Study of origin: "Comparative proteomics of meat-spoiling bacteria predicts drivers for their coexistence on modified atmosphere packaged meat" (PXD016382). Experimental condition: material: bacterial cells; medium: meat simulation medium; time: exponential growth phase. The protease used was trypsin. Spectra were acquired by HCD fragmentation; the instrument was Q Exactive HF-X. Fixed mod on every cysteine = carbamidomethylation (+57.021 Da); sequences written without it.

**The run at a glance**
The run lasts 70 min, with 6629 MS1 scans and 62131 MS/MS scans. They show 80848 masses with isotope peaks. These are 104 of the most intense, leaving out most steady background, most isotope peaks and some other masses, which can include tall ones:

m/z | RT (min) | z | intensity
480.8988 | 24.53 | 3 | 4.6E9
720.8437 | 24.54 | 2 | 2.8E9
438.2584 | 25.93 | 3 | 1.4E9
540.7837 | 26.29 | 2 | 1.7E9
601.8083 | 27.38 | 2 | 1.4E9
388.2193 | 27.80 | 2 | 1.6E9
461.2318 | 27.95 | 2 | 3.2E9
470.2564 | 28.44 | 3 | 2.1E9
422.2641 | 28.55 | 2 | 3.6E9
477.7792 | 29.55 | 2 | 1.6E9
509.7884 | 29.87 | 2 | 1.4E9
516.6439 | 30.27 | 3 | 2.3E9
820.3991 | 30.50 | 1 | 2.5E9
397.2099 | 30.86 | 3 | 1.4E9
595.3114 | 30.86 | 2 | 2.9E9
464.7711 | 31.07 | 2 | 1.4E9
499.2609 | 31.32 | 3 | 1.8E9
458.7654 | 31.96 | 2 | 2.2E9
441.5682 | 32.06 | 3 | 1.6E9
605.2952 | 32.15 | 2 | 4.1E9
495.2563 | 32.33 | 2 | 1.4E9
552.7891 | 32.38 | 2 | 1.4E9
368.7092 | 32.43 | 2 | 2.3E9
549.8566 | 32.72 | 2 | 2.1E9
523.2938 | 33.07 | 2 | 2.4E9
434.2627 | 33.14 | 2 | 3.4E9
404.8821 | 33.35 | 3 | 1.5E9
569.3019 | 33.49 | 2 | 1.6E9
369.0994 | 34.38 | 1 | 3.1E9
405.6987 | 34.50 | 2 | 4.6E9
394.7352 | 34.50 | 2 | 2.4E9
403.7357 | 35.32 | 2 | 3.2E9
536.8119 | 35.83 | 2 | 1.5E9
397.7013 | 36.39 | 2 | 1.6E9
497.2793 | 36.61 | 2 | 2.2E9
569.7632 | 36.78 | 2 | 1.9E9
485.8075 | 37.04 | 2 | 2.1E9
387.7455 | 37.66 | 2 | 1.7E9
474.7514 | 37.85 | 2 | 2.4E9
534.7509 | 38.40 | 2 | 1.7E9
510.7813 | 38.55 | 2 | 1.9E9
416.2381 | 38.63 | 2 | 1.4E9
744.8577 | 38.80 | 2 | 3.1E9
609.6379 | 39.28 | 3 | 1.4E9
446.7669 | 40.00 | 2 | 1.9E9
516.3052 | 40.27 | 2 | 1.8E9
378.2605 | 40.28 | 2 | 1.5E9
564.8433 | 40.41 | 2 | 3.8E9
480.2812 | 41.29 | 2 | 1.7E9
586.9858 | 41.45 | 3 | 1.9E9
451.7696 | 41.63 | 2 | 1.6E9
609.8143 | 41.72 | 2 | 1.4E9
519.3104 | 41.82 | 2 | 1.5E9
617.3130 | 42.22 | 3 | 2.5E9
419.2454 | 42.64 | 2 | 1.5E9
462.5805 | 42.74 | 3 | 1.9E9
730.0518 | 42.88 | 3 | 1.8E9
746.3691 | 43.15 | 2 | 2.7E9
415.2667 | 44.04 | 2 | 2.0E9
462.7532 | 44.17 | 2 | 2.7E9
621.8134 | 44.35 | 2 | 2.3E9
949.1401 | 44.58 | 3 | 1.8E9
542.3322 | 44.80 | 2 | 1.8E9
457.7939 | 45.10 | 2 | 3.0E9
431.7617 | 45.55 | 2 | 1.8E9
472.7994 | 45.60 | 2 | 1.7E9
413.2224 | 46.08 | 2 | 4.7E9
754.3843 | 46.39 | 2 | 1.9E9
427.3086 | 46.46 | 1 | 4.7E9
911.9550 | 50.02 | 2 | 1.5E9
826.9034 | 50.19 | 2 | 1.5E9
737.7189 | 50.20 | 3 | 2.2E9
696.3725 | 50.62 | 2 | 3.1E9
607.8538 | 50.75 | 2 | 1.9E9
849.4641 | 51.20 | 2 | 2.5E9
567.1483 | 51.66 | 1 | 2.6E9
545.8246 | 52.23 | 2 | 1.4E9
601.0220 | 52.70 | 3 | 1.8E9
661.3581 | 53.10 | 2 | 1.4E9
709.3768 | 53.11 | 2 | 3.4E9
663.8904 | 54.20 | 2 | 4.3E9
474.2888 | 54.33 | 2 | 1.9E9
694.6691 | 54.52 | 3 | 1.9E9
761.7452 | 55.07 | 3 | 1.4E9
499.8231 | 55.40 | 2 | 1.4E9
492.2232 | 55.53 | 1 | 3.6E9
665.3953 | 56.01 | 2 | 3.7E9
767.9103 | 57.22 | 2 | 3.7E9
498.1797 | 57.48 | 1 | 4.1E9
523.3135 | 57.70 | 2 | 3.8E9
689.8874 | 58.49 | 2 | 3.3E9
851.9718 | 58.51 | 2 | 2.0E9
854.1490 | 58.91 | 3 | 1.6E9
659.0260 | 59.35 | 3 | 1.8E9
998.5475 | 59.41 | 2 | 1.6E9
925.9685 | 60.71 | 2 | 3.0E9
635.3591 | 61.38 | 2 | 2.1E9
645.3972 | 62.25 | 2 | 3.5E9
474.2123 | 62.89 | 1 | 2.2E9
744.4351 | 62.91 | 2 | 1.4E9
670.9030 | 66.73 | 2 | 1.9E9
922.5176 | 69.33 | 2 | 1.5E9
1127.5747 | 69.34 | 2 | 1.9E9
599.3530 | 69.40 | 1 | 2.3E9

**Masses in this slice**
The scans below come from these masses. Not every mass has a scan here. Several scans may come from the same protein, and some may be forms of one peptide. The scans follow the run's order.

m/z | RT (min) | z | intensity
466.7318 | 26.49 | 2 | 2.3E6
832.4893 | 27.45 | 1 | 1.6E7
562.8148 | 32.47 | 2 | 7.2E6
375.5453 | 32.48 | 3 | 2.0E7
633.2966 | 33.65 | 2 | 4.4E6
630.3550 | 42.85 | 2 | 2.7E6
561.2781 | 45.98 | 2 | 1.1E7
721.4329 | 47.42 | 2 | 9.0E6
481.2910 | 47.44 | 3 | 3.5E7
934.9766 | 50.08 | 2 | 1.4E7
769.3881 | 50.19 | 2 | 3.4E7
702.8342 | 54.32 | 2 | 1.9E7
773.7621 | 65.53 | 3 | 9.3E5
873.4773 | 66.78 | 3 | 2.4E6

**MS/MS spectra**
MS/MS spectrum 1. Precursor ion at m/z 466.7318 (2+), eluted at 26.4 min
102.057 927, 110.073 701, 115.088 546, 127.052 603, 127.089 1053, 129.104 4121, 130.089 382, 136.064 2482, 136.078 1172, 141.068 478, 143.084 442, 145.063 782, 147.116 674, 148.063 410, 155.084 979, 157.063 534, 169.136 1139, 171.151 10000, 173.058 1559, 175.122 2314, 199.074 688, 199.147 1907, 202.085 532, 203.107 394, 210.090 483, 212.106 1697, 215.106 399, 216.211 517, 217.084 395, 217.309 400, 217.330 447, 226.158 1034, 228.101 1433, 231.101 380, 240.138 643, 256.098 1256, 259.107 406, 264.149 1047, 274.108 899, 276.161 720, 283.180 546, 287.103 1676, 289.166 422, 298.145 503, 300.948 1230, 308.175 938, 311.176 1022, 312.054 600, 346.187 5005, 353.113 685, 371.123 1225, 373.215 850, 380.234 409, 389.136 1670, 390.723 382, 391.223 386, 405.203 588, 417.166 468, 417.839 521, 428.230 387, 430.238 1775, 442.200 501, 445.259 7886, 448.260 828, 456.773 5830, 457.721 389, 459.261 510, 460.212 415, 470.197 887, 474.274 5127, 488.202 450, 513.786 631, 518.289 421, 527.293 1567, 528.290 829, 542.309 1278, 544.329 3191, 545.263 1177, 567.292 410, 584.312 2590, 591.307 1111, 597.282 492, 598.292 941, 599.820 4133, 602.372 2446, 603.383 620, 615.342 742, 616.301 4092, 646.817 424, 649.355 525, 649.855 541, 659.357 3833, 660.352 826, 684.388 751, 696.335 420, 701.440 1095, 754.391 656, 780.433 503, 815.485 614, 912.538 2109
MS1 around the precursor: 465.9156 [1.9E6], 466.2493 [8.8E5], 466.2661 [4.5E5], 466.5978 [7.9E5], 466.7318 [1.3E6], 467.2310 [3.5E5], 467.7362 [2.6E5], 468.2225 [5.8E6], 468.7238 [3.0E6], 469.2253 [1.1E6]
Top hit: none found

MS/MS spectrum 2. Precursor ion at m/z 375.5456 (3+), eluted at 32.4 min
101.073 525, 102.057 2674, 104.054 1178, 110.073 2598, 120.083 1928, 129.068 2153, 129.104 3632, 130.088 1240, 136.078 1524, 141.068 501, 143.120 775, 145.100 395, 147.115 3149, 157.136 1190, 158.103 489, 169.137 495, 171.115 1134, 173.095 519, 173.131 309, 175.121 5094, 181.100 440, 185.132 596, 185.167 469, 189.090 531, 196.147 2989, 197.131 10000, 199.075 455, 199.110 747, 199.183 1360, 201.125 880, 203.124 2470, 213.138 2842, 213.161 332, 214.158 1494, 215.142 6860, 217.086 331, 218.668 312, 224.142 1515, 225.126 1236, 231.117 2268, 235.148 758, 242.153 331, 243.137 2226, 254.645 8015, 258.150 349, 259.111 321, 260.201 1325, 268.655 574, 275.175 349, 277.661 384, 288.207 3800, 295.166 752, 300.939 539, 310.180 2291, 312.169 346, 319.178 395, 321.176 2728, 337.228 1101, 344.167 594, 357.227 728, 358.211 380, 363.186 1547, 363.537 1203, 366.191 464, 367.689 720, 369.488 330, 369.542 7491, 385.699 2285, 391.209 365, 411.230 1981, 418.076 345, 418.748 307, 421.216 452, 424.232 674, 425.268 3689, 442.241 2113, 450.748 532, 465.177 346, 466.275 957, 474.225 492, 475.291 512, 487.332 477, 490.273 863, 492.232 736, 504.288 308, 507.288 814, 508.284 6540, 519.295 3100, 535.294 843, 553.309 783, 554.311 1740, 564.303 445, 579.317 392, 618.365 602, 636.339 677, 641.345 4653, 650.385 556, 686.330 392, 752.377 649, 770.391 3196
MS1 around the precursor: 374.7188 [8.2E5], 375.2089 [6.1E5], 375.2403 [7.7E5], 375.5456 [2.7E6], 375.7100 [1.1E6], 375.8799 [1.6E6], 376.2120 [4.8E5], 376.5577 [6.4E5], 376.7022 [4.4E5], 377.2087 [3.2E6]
Top hit: QIIESEHLR
Estimated probability: 99%
Protein: Guanylate kinase (gmk, A0AAW9K6Q4)
Assignments: 175.121 is y1; 288.207 is y2; 425.268 is y3; 213.138 is y3^2; 554.311 is y4; 277.661 is y4^2; 641.345 is y5; 321.176 is y5^2; 770.391 is y6; 385.699 is y6^2; 442.241 is y7^2; 295.166 is y7^3; 242.153 is b2; 268.655 is y4-18^2; 312.169 is y5-18^2; 752.377 is y6-18; 490.273 is y8-17^2; 224.142 is b2-18; 225.126 is b2-17; 337.228 is b3-18; 466.275 is b4-18; 553.309 is b5-18; 101.073 is a1; 214.158 is a2; 369.542 is precursor-18^3; 102.057 is imm. E; 110.073 is imm. H

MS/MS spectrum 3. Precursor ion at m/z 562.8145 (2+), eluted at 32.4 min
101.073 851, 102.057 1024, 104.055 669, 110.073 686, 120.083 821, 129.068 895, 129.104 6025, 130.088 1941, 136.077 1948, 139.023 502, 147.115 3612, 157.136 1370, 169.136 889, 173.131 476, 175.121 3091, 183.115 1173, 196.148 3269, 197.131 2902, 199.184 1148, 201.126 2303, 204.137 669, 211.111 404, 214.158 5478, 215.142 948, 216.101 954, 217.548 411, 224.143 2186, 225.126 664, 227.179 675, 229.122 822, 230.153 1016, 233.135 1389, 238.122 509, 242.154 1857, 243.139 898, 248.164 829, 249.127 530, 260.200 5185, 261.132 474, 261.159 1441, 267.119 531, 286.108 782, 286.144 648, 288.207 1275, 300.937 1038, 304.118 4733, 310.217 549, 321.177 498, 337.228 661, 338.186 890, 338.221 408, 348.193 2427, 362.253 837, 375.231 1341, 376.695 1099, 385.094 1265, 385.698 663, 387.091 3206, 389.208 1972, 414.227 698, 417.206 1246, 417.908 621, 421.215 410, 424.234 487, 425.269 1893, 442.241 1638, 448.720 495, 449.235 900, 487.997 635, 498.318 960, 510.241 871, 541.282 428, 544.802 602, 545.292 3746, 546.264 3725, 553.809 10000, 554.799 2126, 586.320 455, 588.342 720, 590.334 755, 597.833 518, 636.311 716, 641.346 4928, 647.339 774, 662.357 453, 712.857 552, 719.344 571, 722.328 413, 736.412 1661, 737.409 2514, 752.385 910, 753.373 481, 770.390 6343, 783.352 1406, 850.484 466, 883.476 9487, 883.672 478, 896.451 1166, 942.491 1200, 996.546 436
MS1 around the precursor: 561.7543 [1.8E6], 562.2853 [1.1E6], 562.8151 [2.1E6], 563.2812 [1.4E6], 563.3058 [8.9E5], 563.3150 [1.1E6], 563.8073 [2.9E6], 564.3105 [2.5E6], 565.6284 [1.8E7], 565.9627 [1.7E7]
The same neutral mass as scan 2, in a different charge state and at about the same time. Recurring here: that scan's y1, y2, y3, y5, y5^2, y6, y6^2 and y7^2.
Top hit: QIIESEHLR
Estimated probability: 99%
Protein: Guanylate kinase (gmk, A0AAW9K6Q4)
Assignments: 175.121 is y1; 288.207 is y2; 425.269 is y3; 641.346 is y5; 321.177 is y5^2; 770.390 is y6; 385.698 is y6^2; 883.476 is y7; 442.241 is y7^2; 242.154 is b2; 752.385 is y6-18; 376.695 is y6-18^2; 224.143 is b2-18; 225.126 is b2-17; 337.228 is b3-18; 101.073 is a1; 214.158 is a2; 553.809 is precursor-18^2; 102.057 is imm. E; 110.073 is imm. H

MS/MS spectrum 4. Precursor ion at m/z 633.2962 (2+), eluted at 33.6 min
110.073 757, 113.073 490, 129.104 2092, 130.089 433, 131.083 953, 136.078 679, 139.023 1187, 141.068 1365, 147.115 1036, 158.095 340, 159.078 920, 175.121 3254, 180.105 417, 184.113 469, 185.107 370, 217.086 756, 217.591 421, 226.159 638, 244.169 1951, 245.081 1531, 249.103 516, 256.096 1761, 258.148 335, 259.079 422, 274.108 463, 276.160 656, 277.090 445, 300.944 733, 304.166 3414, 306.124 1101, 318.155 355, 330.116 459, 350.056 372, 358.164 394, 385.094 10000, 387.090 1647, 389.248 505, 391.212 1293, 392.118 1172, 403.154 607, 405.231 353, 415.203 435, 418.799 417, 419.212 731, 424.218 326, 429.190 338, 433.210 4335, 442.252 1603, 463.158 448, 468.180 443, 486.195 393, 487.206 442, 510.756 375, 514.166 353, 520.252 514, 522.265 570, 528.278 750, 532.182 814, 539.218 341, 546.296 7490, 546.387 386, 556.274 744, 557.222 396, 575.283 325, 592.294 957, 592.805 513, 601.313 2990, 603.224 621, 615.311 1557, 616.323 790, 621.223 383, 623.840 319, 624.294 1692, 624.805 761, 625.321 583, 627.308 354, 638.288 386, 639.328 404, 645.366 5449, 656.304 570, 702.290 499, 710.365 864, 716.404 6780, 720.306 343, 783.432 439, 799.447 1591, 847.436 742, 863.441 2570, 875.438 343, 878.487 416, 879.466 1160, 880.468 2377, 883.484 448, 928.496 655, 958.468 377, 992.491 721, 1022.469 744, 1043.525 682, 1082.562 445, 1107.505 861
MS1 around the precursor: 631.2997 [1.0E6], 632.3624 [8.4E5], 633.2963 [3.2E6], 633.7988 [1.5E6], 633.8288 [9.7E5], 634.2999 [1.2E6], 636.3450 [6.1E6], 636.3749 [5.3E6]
Top hit: GTDEM[+15.9949]AVIEER
Estimated probability: 99%
Protein: Guanylate kinase (gmk, A0AAW9K6Q4)
Assignments: 175.121 is y1; 304.166 is y2; 433.210 is y3; 546.296 is y4; 645.366 is y5; 716.404 is y6; 863.441 is y7; 992.491 is y8; 1107.505 is y9; 159.078 is b2; 274.108 is b3; 403.154 is b4; 621.223 is b6; 158.095 is y1-17; 415.203 is y3-18; 799.447 is y7-64; 141.068 is b2-18; 256.096 is b3-18; 532.182 is b5-18; 702.290 is b7-18; 131.083 is a2; 624.294 is precursor-18^2; 217.086 is internal TD; 245.081 is internal DE; 259.079 is internal EM[+15.9949]-18; 277.090 is internal EM[+15.9949]; 318.155 is internal M[+15.9949]AV; 392.118 is internal DEM[+15.9949]; 463.158 is internal DEM[+15.9949]A

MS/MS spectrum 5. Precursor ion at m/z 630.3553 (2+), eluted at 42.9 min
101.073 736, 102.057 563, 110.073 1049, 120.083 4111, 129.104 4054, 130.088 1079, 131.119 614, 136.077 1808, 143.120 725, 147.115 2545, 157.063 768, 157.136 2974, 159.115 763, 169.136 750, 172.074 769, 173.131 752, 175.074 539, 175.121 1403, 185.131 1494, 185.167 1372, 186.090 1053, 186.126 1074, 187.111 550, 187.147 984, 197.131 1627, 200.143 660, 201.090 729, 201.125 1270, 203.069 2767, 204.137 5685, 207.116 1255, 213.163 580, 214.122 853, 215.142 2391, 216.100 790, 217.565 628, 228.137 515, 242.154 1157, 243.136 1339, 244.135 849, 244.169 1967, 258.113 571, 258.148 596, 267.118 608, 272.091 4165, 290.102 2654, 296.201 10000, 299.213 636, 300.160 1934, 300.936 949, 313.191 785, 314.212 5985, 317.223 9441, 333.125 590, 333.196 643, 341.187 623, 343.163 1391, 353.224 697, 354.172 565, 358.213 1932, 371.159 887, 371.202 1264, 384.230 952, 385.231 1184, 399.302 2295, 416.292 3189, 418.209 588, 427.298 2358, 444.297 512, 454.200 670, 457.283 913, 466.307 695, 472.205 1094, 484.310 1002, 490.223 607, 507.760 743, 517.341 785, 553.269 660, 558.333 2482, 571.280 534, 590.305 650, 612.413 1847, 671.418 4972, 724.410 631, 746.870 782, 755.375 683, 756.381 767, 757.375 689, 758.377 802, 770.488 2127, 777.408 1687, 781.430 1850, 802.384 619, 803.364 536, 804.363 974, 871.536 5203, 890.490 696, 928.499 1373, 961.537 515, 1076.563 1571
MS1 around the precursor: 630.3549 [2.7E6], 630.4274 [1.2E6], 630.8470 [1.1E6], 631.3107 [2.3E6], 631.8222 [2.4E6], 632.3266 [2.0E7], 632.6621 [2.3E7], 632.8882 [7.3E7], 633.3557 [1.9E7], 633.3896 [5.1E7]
Top hit: SDSVTVLTVNPK
Estimated probability: 99%
Protein: LCP family protein (RAK27_09135, A0AAW9K2X6)
Assignments: 147.115 is y1; 244.169 is y2; 358.213 is y3; 457.283 is y4; 558.333 is y5; 671.418 is y6; 770.488 is y7; 871.536 is y8; 203.069 is b2; 290.102 is b3; 490.223 is b5; 129.104 is y1-18; 130.088 is y1-17; 341.187 is y3-17; 272.091 is b3-18; 371.159 is b4-18; 472.205 is b5-18; 571.280 is b6-18; 175.074 is a2; 296.201 is internal TVL-18; 314.212 is internal TVL

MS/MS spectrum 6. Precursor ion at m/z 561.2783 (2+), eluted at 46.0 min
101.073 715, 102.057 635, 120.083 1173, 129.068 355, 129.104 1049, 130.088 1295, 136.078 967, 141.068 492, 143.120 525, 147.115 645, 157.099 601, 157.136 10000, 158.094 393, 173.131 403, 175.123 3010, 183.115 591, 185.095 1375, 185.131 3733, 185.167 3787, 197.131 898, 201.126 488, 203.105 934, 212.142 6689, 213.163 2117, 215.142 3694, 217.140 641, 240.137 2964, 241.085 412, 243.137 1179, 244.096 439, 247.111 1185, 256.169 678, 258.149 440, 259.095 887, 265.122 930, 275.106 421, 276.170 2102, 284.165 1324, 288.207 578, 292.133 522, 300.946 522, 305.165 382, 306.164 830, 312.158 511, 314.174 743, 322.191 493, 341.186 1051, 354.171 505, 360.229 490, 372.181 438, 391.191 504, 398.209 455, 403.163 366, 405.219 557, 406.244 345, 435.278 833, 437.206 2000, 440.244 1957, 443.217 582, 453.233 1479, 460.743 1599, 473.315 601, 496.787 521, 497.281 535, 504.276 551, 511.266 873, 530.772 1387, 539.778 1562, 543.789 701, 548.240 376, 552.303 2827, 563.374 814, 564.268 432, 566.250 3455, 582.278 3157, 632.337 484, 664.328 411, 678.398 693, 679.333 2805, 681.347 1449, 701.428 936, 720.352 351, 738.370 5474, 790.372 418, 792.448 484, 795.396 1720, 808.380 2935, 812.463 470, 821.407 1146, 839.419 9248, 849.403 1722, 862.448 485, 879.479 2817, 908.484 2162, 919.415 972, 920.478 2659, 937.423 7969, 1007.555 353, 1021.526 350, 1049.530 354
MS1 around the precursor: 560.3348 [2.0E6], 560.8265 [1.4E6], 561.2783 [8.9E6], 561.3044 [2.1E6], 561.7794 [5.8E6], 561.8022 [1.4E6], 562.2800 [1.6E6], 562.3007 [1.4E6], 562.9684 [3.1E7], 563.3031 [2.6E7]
Top hit: AIEEIEMMR
Estimated probability: 99%
Protein: Guanylate kinase (gmk, A0AAW9K6Q4)
Assignments: 175.123 is y1; 306.164 is y2; 437.206 is y3; 566.250 is y4; 679.333 is y5; 808.380 is y6; 937.423 is y7; 185.131 is b2; 314.174 is b3; 443.217 is b4; 158.094 is y1-17; 548.240 is y4-18; 790.372 is y6-18; 919.415 is y7-18; 157.136 is a2; 354.171 is internal IEE-18; 372.181 is internal IEE; 102.057 is imm. E
Probable second peptide in the scan: IVIYQLDEK, 2+, precursor 560.82. Ions: 147.115 is y1; 213.163 is b2; 391.191 is y3; 504.276 is y4; 632.337 is y5; 795.396 is y6; 908.484 is y7; 1007.555 is y8

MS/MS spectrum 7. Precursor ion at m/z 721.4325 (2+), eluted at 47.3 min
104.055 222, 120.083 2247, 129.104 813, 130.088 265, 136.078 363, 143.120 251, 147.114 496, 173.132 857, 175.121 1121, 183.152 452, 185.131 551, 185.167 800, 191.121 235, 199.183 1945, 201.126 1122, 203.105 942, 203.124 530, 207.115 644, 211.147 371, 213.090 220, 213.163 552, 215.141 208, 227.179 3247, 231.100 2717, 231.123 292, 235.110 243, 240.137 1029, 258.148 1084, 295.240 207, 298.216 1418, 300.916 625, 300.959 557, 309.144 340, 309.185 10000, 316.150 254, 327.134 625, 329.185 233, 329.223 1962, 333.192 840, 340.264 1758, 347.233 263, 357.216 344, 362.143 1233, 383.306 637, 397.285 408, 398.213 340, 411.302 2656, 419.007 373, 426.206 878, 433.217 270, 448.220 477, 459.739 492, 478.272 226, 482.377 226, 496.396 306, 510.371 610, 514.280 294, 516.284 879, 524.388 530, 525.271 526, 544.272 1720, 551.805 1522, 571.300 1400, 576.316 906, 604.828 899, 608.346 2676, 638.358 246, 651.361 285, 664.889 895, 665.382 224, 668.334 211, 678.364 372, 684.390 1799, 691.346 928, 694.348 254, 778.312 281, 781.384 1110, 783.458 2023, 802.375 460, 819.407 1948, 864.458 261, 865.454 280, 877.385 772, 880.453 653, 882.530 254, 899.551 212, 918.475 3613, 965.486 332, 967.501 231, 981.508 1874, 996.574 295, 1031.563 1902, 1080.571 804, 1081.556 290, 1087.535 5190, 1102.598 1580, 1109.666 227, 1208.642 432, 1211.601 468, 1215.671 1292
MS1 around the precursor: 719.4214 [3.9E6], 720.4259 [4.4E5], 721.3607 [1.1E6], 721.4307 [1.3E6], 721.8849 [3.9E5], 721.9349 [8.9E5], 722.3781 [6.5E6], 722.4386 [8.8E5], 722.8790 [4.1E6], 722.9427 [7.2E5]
Top hit: LLLAIVQDKDSAR
Estimated probability: 99%
Protein: Cyclic-di-AMP receptor (RAK27_12025, A0AAW9K7J5)
Assignments: 175.121 is y1; 333.192 is y3; 448.220 is y4; 576.316 is y5; 691.346 is y6; 819.407 is y7; 918.475 is y8; 459.739 is y8^2; 1031.563 is y9; 516.284 is y9^2; 1102.598 is y10; 551.805 is y10^2; 608.346 is y11^2; 664.889 is y12^2; 227.179 is b2; 340.264 is b3; 411.302 is b4; 524.388 is b5; 1109.666 is b10; 802.375 is y7-17; 199.183 is a2; 383.306 is a4; 298.216 is internal LLA; 397.285 is internal LAIV
Probable second peptide in the scan: TEMVTVSTDMSLK, 2+, precursor 721.36. Ions: 147.114 is y1; 231.100 is b2; 347.233 is y3; 362.143 is b3; 478.272 is y4; 694.348 is y6; 781.384 is y7; 880.453 is y8; 981.508 is y9; 1080.571 is y10

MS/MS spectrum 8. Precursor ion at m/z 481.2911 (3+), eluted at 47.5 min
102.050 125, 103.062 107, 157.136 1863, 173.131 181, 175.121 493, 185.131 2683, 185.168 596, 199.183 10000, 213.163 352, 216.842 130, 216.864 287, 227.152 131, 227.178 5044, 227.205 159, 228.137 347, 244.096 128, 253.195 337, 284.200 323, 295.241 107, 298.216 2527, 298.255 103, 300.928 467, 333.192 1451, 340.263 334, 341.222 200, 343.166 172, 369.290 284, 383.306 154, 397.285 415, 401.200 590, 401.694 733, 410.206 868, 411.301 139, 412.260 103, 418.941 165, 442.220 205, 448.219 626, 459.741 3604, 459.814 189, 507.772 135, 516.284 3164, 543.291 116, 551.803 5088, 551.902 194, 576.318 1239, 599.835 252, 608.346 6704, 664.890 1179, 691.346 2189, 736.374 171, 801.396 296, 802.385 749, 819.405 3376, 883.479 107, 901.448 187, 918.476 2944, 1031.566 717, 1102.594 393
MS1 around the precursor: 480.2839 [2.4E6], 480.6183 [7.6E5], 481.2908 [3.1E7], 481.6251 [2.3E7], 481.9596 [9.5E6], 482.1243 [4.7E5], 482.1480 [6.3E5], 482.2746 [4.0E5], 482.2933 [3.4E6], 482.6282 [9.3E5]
The same neutral mass as scan 7, at another charge and at about the same time. Shared peaks include that scan's y8, y8^2, y9, y9^2, y10, y10^2, y11^2 and y12^2.
Top hit: LLLAIVQDKDSAR
Estimated probability: 99%
Protein: Cyclic-di-AMP receptor (RAK27_12025, A0AAW9K7J5)
Assignments: 175.121 is y1; 333.192 is y3; 448.219 is y4; 576.318 is y5; 691.346 is y6; 819.405 is y7; 410.206 is y7^2; 918.476 is y8; 459.741 is y8^2; 1031.566 is y9; 516.284 is y9^2; 1102.594 is y10; 551.803 is y10^2; 608.346 is y11^2; 664.890 is y12^2; 227.178 is b2; 340.263 is b3; 411.301 is b4; 801.396 is y7-18; 802.385 is y7-17; 401.200 is y7-18^2; 401.694 is y7-17^2; 901.448 is y8-17; 507.772 is y9-17^2; 543.291 is y10-17^2; 599.835 is y11-17^2; 199.183 is a2; 383.306 is a4; 157.136 is internal LA-28; 185.131 is internal LA; 185.168 is internal IV-28; 213.163 is internal IV; 228.137 is internal VQ; 244.096 is internal QD; 284.200 is internal AIV; 298.216 is internal LLA; 341.222 is internal IVQ; 343.166 is internal VQD; 397.285 is internal LAIV; 412.260 is internal AIVQ

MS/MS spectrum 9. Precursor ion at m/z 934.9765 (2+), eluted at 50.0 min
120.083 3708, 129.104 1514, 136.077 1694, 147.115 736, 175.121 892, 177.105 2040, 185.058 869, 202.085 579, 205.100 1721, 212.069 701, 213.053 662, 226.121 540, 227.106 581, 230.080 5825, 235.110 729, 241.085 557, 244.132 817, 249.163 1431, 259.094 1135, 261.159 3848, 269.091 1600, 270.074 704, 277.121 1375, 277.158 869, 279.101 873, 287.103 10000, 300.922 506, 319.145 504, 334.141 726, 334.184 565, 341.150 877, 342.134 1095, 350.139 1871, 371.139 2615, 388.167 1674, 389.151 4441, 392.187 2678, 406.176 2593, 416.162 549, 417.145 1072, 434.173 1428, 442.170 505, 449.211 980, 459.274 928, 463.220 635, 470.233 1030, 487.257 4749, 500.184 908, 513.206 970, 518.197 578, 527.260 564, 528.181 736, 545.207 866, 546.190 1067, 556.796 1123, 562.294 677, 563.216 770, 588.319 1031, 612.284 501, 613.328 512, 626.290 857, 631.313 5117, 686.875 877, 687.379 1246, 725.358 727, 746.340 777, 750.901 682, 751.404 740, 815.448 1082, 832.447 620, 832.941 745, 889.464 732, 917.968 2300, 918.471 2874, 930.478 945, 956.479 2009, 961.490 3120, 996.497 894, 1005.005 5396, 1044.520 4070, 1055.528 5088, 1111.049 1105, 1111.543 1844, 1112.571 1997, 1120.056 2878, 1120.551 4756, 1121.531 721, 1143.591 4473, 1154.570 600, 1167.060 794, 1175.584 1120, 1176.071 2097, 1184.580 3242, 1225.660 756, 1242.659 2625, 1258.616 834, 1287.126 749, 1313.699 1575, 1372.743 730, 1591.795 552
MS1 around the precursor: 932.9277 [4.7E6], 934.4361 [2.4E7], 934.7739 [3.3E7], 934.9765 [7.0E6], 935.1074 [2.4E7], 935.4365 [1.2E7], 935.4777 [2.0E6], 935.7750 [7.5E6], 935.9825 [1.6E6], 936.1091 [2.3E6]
Top hit: LYDYAVVNDEVENAVR
Estimated probability: 90%
Protein: a variant or close relative of Guanylate kinase (gmk, A0AAW9K6Q4)
Assignments: 175.121 is y1; 459.274 is y4; 588.319 is y5; 277.158 is b2; 392.187 is b3; 626.290 is b5; 725.358 is b6; 249.163 is a2; 136.077 is imm. Y
Probable second peptide in the scan: DNGFEETSSGNYQFIRPLDGSPENK, 3+, precursor 934.44. Ions: 147.115 is y1; 230.080 is b2; 261.159 is y2; 287.103 is b3; 434.173 is b4; 487.257 is y4; 563.216 is b5; 631.313 is y6; 746.340 is y7; 956.479 is y9; 1372.743 is y12

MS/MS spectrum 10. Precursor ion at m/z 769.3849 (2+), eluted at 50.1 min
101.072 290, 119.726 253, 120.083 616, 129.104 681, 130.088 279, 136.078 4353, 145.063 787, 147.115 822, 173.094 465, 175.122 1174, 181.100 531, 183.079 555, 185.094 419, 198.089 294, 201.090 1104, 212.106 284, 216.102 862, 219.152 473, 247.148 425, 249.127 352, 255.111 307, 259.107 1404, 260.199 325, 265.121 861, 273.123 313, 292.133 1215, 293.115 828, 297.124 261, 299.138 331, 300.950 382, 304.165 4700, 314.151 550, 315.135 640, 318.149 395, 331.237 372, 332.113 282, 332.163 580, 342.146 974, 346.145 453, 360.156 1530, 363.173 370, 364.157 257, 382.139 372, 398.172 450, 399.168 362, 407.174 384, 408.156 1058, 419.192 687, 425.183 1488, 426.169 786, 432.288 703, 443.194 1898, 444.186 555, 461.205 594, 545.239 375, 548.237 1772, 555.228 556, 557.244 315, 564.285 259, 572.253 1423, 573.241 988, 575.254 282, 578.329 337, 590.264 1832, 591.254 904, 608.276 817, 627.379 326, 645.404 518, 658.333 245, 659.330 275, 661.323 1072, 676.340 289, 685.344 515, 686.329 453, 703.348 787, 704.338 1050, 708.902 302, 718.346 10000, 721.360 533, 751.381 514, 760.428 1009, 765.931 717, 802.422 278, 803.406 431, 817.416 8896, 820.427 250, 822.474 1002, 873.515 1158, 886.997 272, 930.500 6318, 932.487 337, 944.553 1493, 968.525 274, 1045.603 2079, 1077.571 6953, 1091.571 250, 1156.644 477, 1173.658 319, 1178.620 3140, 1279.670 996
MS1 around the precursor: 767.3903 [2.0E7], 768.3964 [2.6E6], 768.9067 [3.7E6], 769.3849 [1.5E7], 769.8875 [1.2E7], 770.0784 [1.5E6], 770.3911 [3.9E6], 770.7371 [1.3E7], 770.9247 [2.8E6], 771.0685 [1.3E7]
Top hit: SGNTTFIVGIEDER
Estimated probability: 90%
Protein: Cyclic-di-AMP receptor (RAK27_12025, A0AAW9K7J5)
Assignments: 175.122 is y1; 304.165 is y2; 419.192 is y3; 548.237 is y4; 661.323 is y5; 718.346 is y6; 817.416 is y7; 930.500 is y8; 1077.571 is y9; 1178.620 is y10; 1279.670 is y11; 145.063 is b2; 259.107 is b3; 360.156 is b4; 461.205 is b5; 608.276 is b6; 721.360 is b7; 820.427 is b8; 342.146 is b4-18; 443.194 is b5-18; 590.264 is b6-18; 591.254 is b6-17; 703.348 is b7-18; 704.338 is b7-17; 802.422 is b8-18; 803.406 is b8-17; 332.163 is a4; 198.089 is internal NT-18; 216.102 is internal NT; 249.127 is internal TF; 255.111 is internal GNT-18; 273.123 is internal GNT; 120.083 is imm. F

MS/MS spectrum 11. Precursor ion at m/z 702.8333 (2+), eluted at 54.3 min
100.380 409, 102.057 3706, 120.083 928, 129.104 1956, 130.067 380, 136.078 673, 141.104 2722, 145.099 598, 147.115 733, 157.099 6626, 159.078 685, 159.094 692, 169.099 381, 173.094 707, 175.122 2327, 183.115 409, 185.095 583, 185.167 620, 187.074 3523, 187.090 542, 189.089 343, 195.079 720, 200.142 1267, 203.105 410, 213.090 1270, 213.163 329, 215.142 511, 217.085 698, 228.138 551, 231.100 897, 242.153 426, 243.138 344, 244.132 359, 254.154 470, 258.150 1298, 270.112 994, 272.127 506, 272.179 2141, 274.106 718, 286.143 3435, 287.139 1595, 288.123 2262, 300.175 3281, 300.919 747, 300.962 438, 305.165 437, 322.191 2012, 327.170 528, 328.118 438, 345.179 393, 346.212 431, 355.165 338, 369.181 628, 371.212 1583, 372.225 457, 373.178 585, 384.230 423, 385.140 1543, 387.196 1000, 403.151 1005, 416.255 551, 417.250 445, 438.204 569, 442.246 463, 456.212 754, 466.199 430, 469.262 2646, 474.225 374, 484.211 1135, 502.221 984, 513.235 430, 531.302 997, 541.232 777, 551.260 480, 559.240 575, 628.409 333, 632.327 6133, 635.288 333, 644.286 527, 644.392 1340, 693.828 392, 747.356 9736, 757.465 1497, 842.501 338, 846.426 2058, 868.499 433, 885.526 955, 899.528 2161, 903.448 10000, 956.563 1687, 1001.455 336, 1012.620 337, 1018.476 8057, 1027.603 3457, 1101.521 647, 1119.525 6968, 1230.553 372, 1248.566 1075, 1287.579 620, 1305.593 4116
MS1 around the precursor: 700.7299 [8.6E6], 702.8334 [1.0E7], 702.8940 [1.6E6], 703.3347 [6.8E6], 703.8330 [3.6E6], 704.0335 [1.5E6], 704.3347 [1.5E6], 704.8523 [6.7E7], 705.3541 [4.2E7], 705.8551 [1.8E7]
Top hit: VGETDGVDYFFR
Estimated probability: 99%
Protein: Guanylate kinase (gmk, A0AAW9K6Q4)
Assignments: 175.122 is y1; 322.191 is y2; 469.262 is y3; 632.327 is y4; 747.356 is y5; 846.426 is y6; 903.448 is y7; 1018.476 is y8; 1119.525 is y9; 1248.566 is y10; 1305.593 is y11; 157.099 is b2; 286.143 is b3; 387.196 is b4; 502.221 is b5; 559.240 is b6; 1230.553 is b11; 305.165 is y2-17; 1001.455 is y8-17; 1101.521 is y9-18; 551.260 is y9-18^2; 1287.579 is y11-18; 369.181 is b4-18; 484.211 is b5-18; 541.232 is b6-18; 129.104 is a2; 258.150 is a3; 474.225 is a5; 693.828 is precursor-18^2; 159.078 is internal GE-28; 187.074 is internal GE; 189.089 is internal TD-28; 203.105 is internal ET-28; 213.090 is internal ET-18; 217.085 is internal TD; 231.100 is internal ET; 270.112 is internal GET-18; 272.127 is internal DGV; 274.106 is internal TDG; 288.123 is internal GET; 373.178 is internal TDGV; 403.151 is internal GETD; 102.057 is imm. E; 120.083 is imm. F; 136.078 is imm. Y

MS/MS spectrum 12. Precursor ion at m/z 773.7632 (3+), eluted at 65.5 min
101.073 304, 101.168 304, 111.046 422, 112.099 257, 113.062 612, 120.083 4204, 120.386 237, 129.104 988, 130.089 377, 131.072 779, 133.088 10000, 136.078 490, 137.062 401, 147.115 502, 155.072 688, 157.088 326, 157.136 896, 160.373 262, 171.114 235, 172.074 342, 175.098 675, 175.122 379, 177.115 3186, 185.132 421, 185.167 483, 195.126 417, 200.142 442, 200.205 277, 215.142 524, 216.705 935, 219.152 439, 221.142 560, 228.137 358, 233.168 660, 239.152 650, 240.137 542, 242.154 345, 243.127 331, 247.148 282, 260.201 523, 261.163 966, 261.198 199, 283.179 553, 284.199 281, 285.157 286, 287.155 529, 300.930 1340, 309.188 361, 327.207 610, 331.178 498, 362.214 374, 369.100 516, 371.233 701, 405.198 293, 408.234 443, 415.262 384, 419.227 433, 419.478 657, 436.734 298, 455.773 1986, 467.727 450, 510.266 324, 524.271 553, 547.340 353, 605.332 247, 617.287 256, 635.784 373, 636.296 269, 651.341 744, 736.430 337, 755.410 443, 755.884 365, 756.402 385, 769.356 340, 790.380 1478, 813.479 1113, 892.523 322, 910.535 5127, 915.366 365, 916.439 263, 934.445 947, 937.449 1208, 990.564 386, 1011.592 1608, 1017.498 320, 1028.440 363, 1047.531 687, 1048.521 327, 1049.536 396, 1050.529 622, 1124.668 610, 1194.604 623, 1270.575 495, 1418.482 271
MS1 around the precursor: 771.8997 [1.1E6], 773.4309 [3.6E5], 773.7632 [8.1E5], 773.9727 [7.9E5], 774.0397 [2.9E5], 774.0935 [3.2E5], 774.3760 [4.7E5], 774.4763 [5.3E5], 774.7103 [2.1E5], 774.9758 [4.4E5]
Top hit: EKM[+15.9949]PEGVFIFLTPPDLVELK picked at isotope +1
Estimated probability: 90%
Protein: Guanylate kinase (gmk, A0AAW9K6Q4)
Assignments: 147.115 is y1; 260.201 is y2; 195.126 is y3^2; 813.479 is y7; 910.535 is y8; 455.773 is y8^2; 1011.592 is y9; 1124.668 is y10; 934.445 is b8; 467.727 is b8^2; 1047.531 is b9; 524.271 is b9^2; 1194.604 is b10; 129.104 is y1-18; 130.089 is y1-17; 371.233 is y3-18; 892.523 is y8-18; 240.137 is b2-18; 769.356 is b7-18; 916.439 is b8-18; 362.214 is internal FLT; 408.234 is internal FIF; 651.341 is internal PPDLVE; 120.083 is imm. F

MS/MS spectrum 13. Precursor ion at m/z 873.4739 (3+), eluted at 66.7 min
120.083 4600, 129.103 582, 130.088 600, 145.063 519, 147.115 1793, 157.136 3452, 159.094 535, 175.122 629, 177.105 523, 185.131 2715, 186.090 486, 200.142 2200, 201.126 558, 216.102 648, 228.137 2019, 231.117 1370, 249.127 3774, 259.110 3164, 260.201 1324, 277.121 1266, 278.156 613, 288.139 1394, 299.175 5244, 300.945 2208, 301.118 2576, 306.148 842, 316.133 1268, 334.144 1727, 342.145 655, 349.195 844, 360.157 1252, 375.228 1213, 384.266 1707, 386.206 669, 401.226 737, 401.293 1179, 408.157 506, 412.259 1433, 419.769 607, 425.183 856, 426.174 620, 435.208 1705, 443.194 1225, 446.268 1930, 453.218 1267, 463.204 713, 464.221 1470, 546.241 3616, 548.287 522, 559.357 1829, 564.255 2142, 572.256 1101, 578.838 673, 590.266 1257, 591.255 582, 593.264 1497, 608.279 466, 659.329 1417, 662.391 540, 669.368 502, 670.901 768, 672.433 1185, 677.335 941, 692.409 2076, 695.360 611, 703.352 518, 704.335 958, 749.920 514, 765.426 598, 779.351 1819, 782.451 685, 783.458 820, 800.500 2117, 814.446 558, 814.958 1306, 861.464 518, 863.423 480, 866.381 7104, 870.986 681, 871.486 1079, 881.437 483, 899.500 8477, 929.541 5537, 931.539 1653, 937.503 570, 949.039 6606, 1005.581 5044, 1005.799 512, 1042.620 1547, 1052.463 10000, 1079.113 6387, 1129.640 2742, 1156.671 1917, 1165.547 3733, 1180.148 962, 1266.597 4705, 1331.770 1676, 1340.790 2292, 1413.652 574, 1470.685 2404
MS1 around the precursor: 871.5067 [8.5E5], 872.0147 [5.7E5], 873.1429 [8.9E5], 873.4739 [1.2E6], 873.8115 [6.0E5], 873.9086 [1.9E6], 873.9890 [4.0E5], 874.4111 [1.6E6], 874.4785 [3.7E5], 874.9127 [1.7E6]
Top hit: SGNTTFIVGIEDERIQEVLDIIR picked at isotope +1
Estimated probability: 99%
Protein: Cyclic-di-AMP receptor (RAK27_12025, A0AAW9K7J5)
Assignments: 175.122 is y1; 401.293 is y3; 692.409 is y11^2; 749.920 is y12^2; 814.446 is y13^2; 870.986 is y14^2; 899.500 is y15^2; 949.039 is y16^2; 1005.581 is y17^2; 1079.113 is y18^2; 1129.640 is y19^2; 1180.148 is y20^2; 145.063 is b2; 259.110 is b3; 360.157 is b4; 608.279 is b6; 384.266 is y3-17; 342.145 is b4-18; 443.194 is b5-18; 590.266 is b6-18; 591.255 is b6-17; 703.352 is b7-18; 704.335 is b7-17; 464.221 is internal NTTF; 120.083 is imm. F; 871.486 is y14^2+i

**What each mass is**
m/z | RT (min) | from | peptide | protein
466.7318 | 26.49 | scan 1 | not assigned | -
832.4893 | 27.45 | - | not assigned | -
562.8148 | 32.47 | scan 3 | QIIESEHLR | gmk
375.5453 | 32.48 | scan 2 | QIIESEHLR | gmk
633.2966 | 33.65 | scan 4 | GTDEM[+15.9949]AVIEER | gmk
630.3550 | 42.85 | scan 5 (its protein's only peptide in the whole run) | SDSVTVLTVNPK | LCP family protein (A0AAW9K2X6) (rests on one peptide)
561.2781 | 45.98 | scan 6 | AIEEIEMMR | gmk
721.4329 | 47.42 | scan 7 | LLLAIVQDKDSAR | Cyclic-di-AMP receptor (A0AAW9K7J5)
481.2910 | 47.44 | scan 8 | LLLAIVQDKDSAR | Cyclic-di-AMP receptor (A0AAW9K7J5)
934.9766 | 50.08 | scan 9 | LYDYAVVNDEVENAVR | a variant or close relative of gmk
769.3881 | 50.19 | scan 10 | SGNTTFIVGIEDER | Cyclic-di-AMP receptor (A0AAW9K7J5)
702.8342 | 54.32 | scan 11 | VGETDGVDYFFR | gmk
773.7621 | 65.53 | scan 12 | EKM[+15.9949]PEGVFIFLTPPDLVELK picked at isotope +1 | gmk
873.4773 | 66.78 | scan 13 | SGNTTFIVGIEDERIQEVLDIIR picked at isotope +1 | Cyclic-di-AMP receptor (A0AAW9K7J5)

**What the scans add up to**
- Scans 2, 3, 4, 6, 9, 11 and 12: 6 peptides of Guanylate kinase (gmk, A0AAW9K6Q4) or of its close relatives.
- Scans 7, 8, 10 and 13: 3 peptides of Cyclic-di-AMP receptor (RAK27_12025, A0AAW9K7J5). These scans cover residues 3-15 and 39-61 of its 109 residues.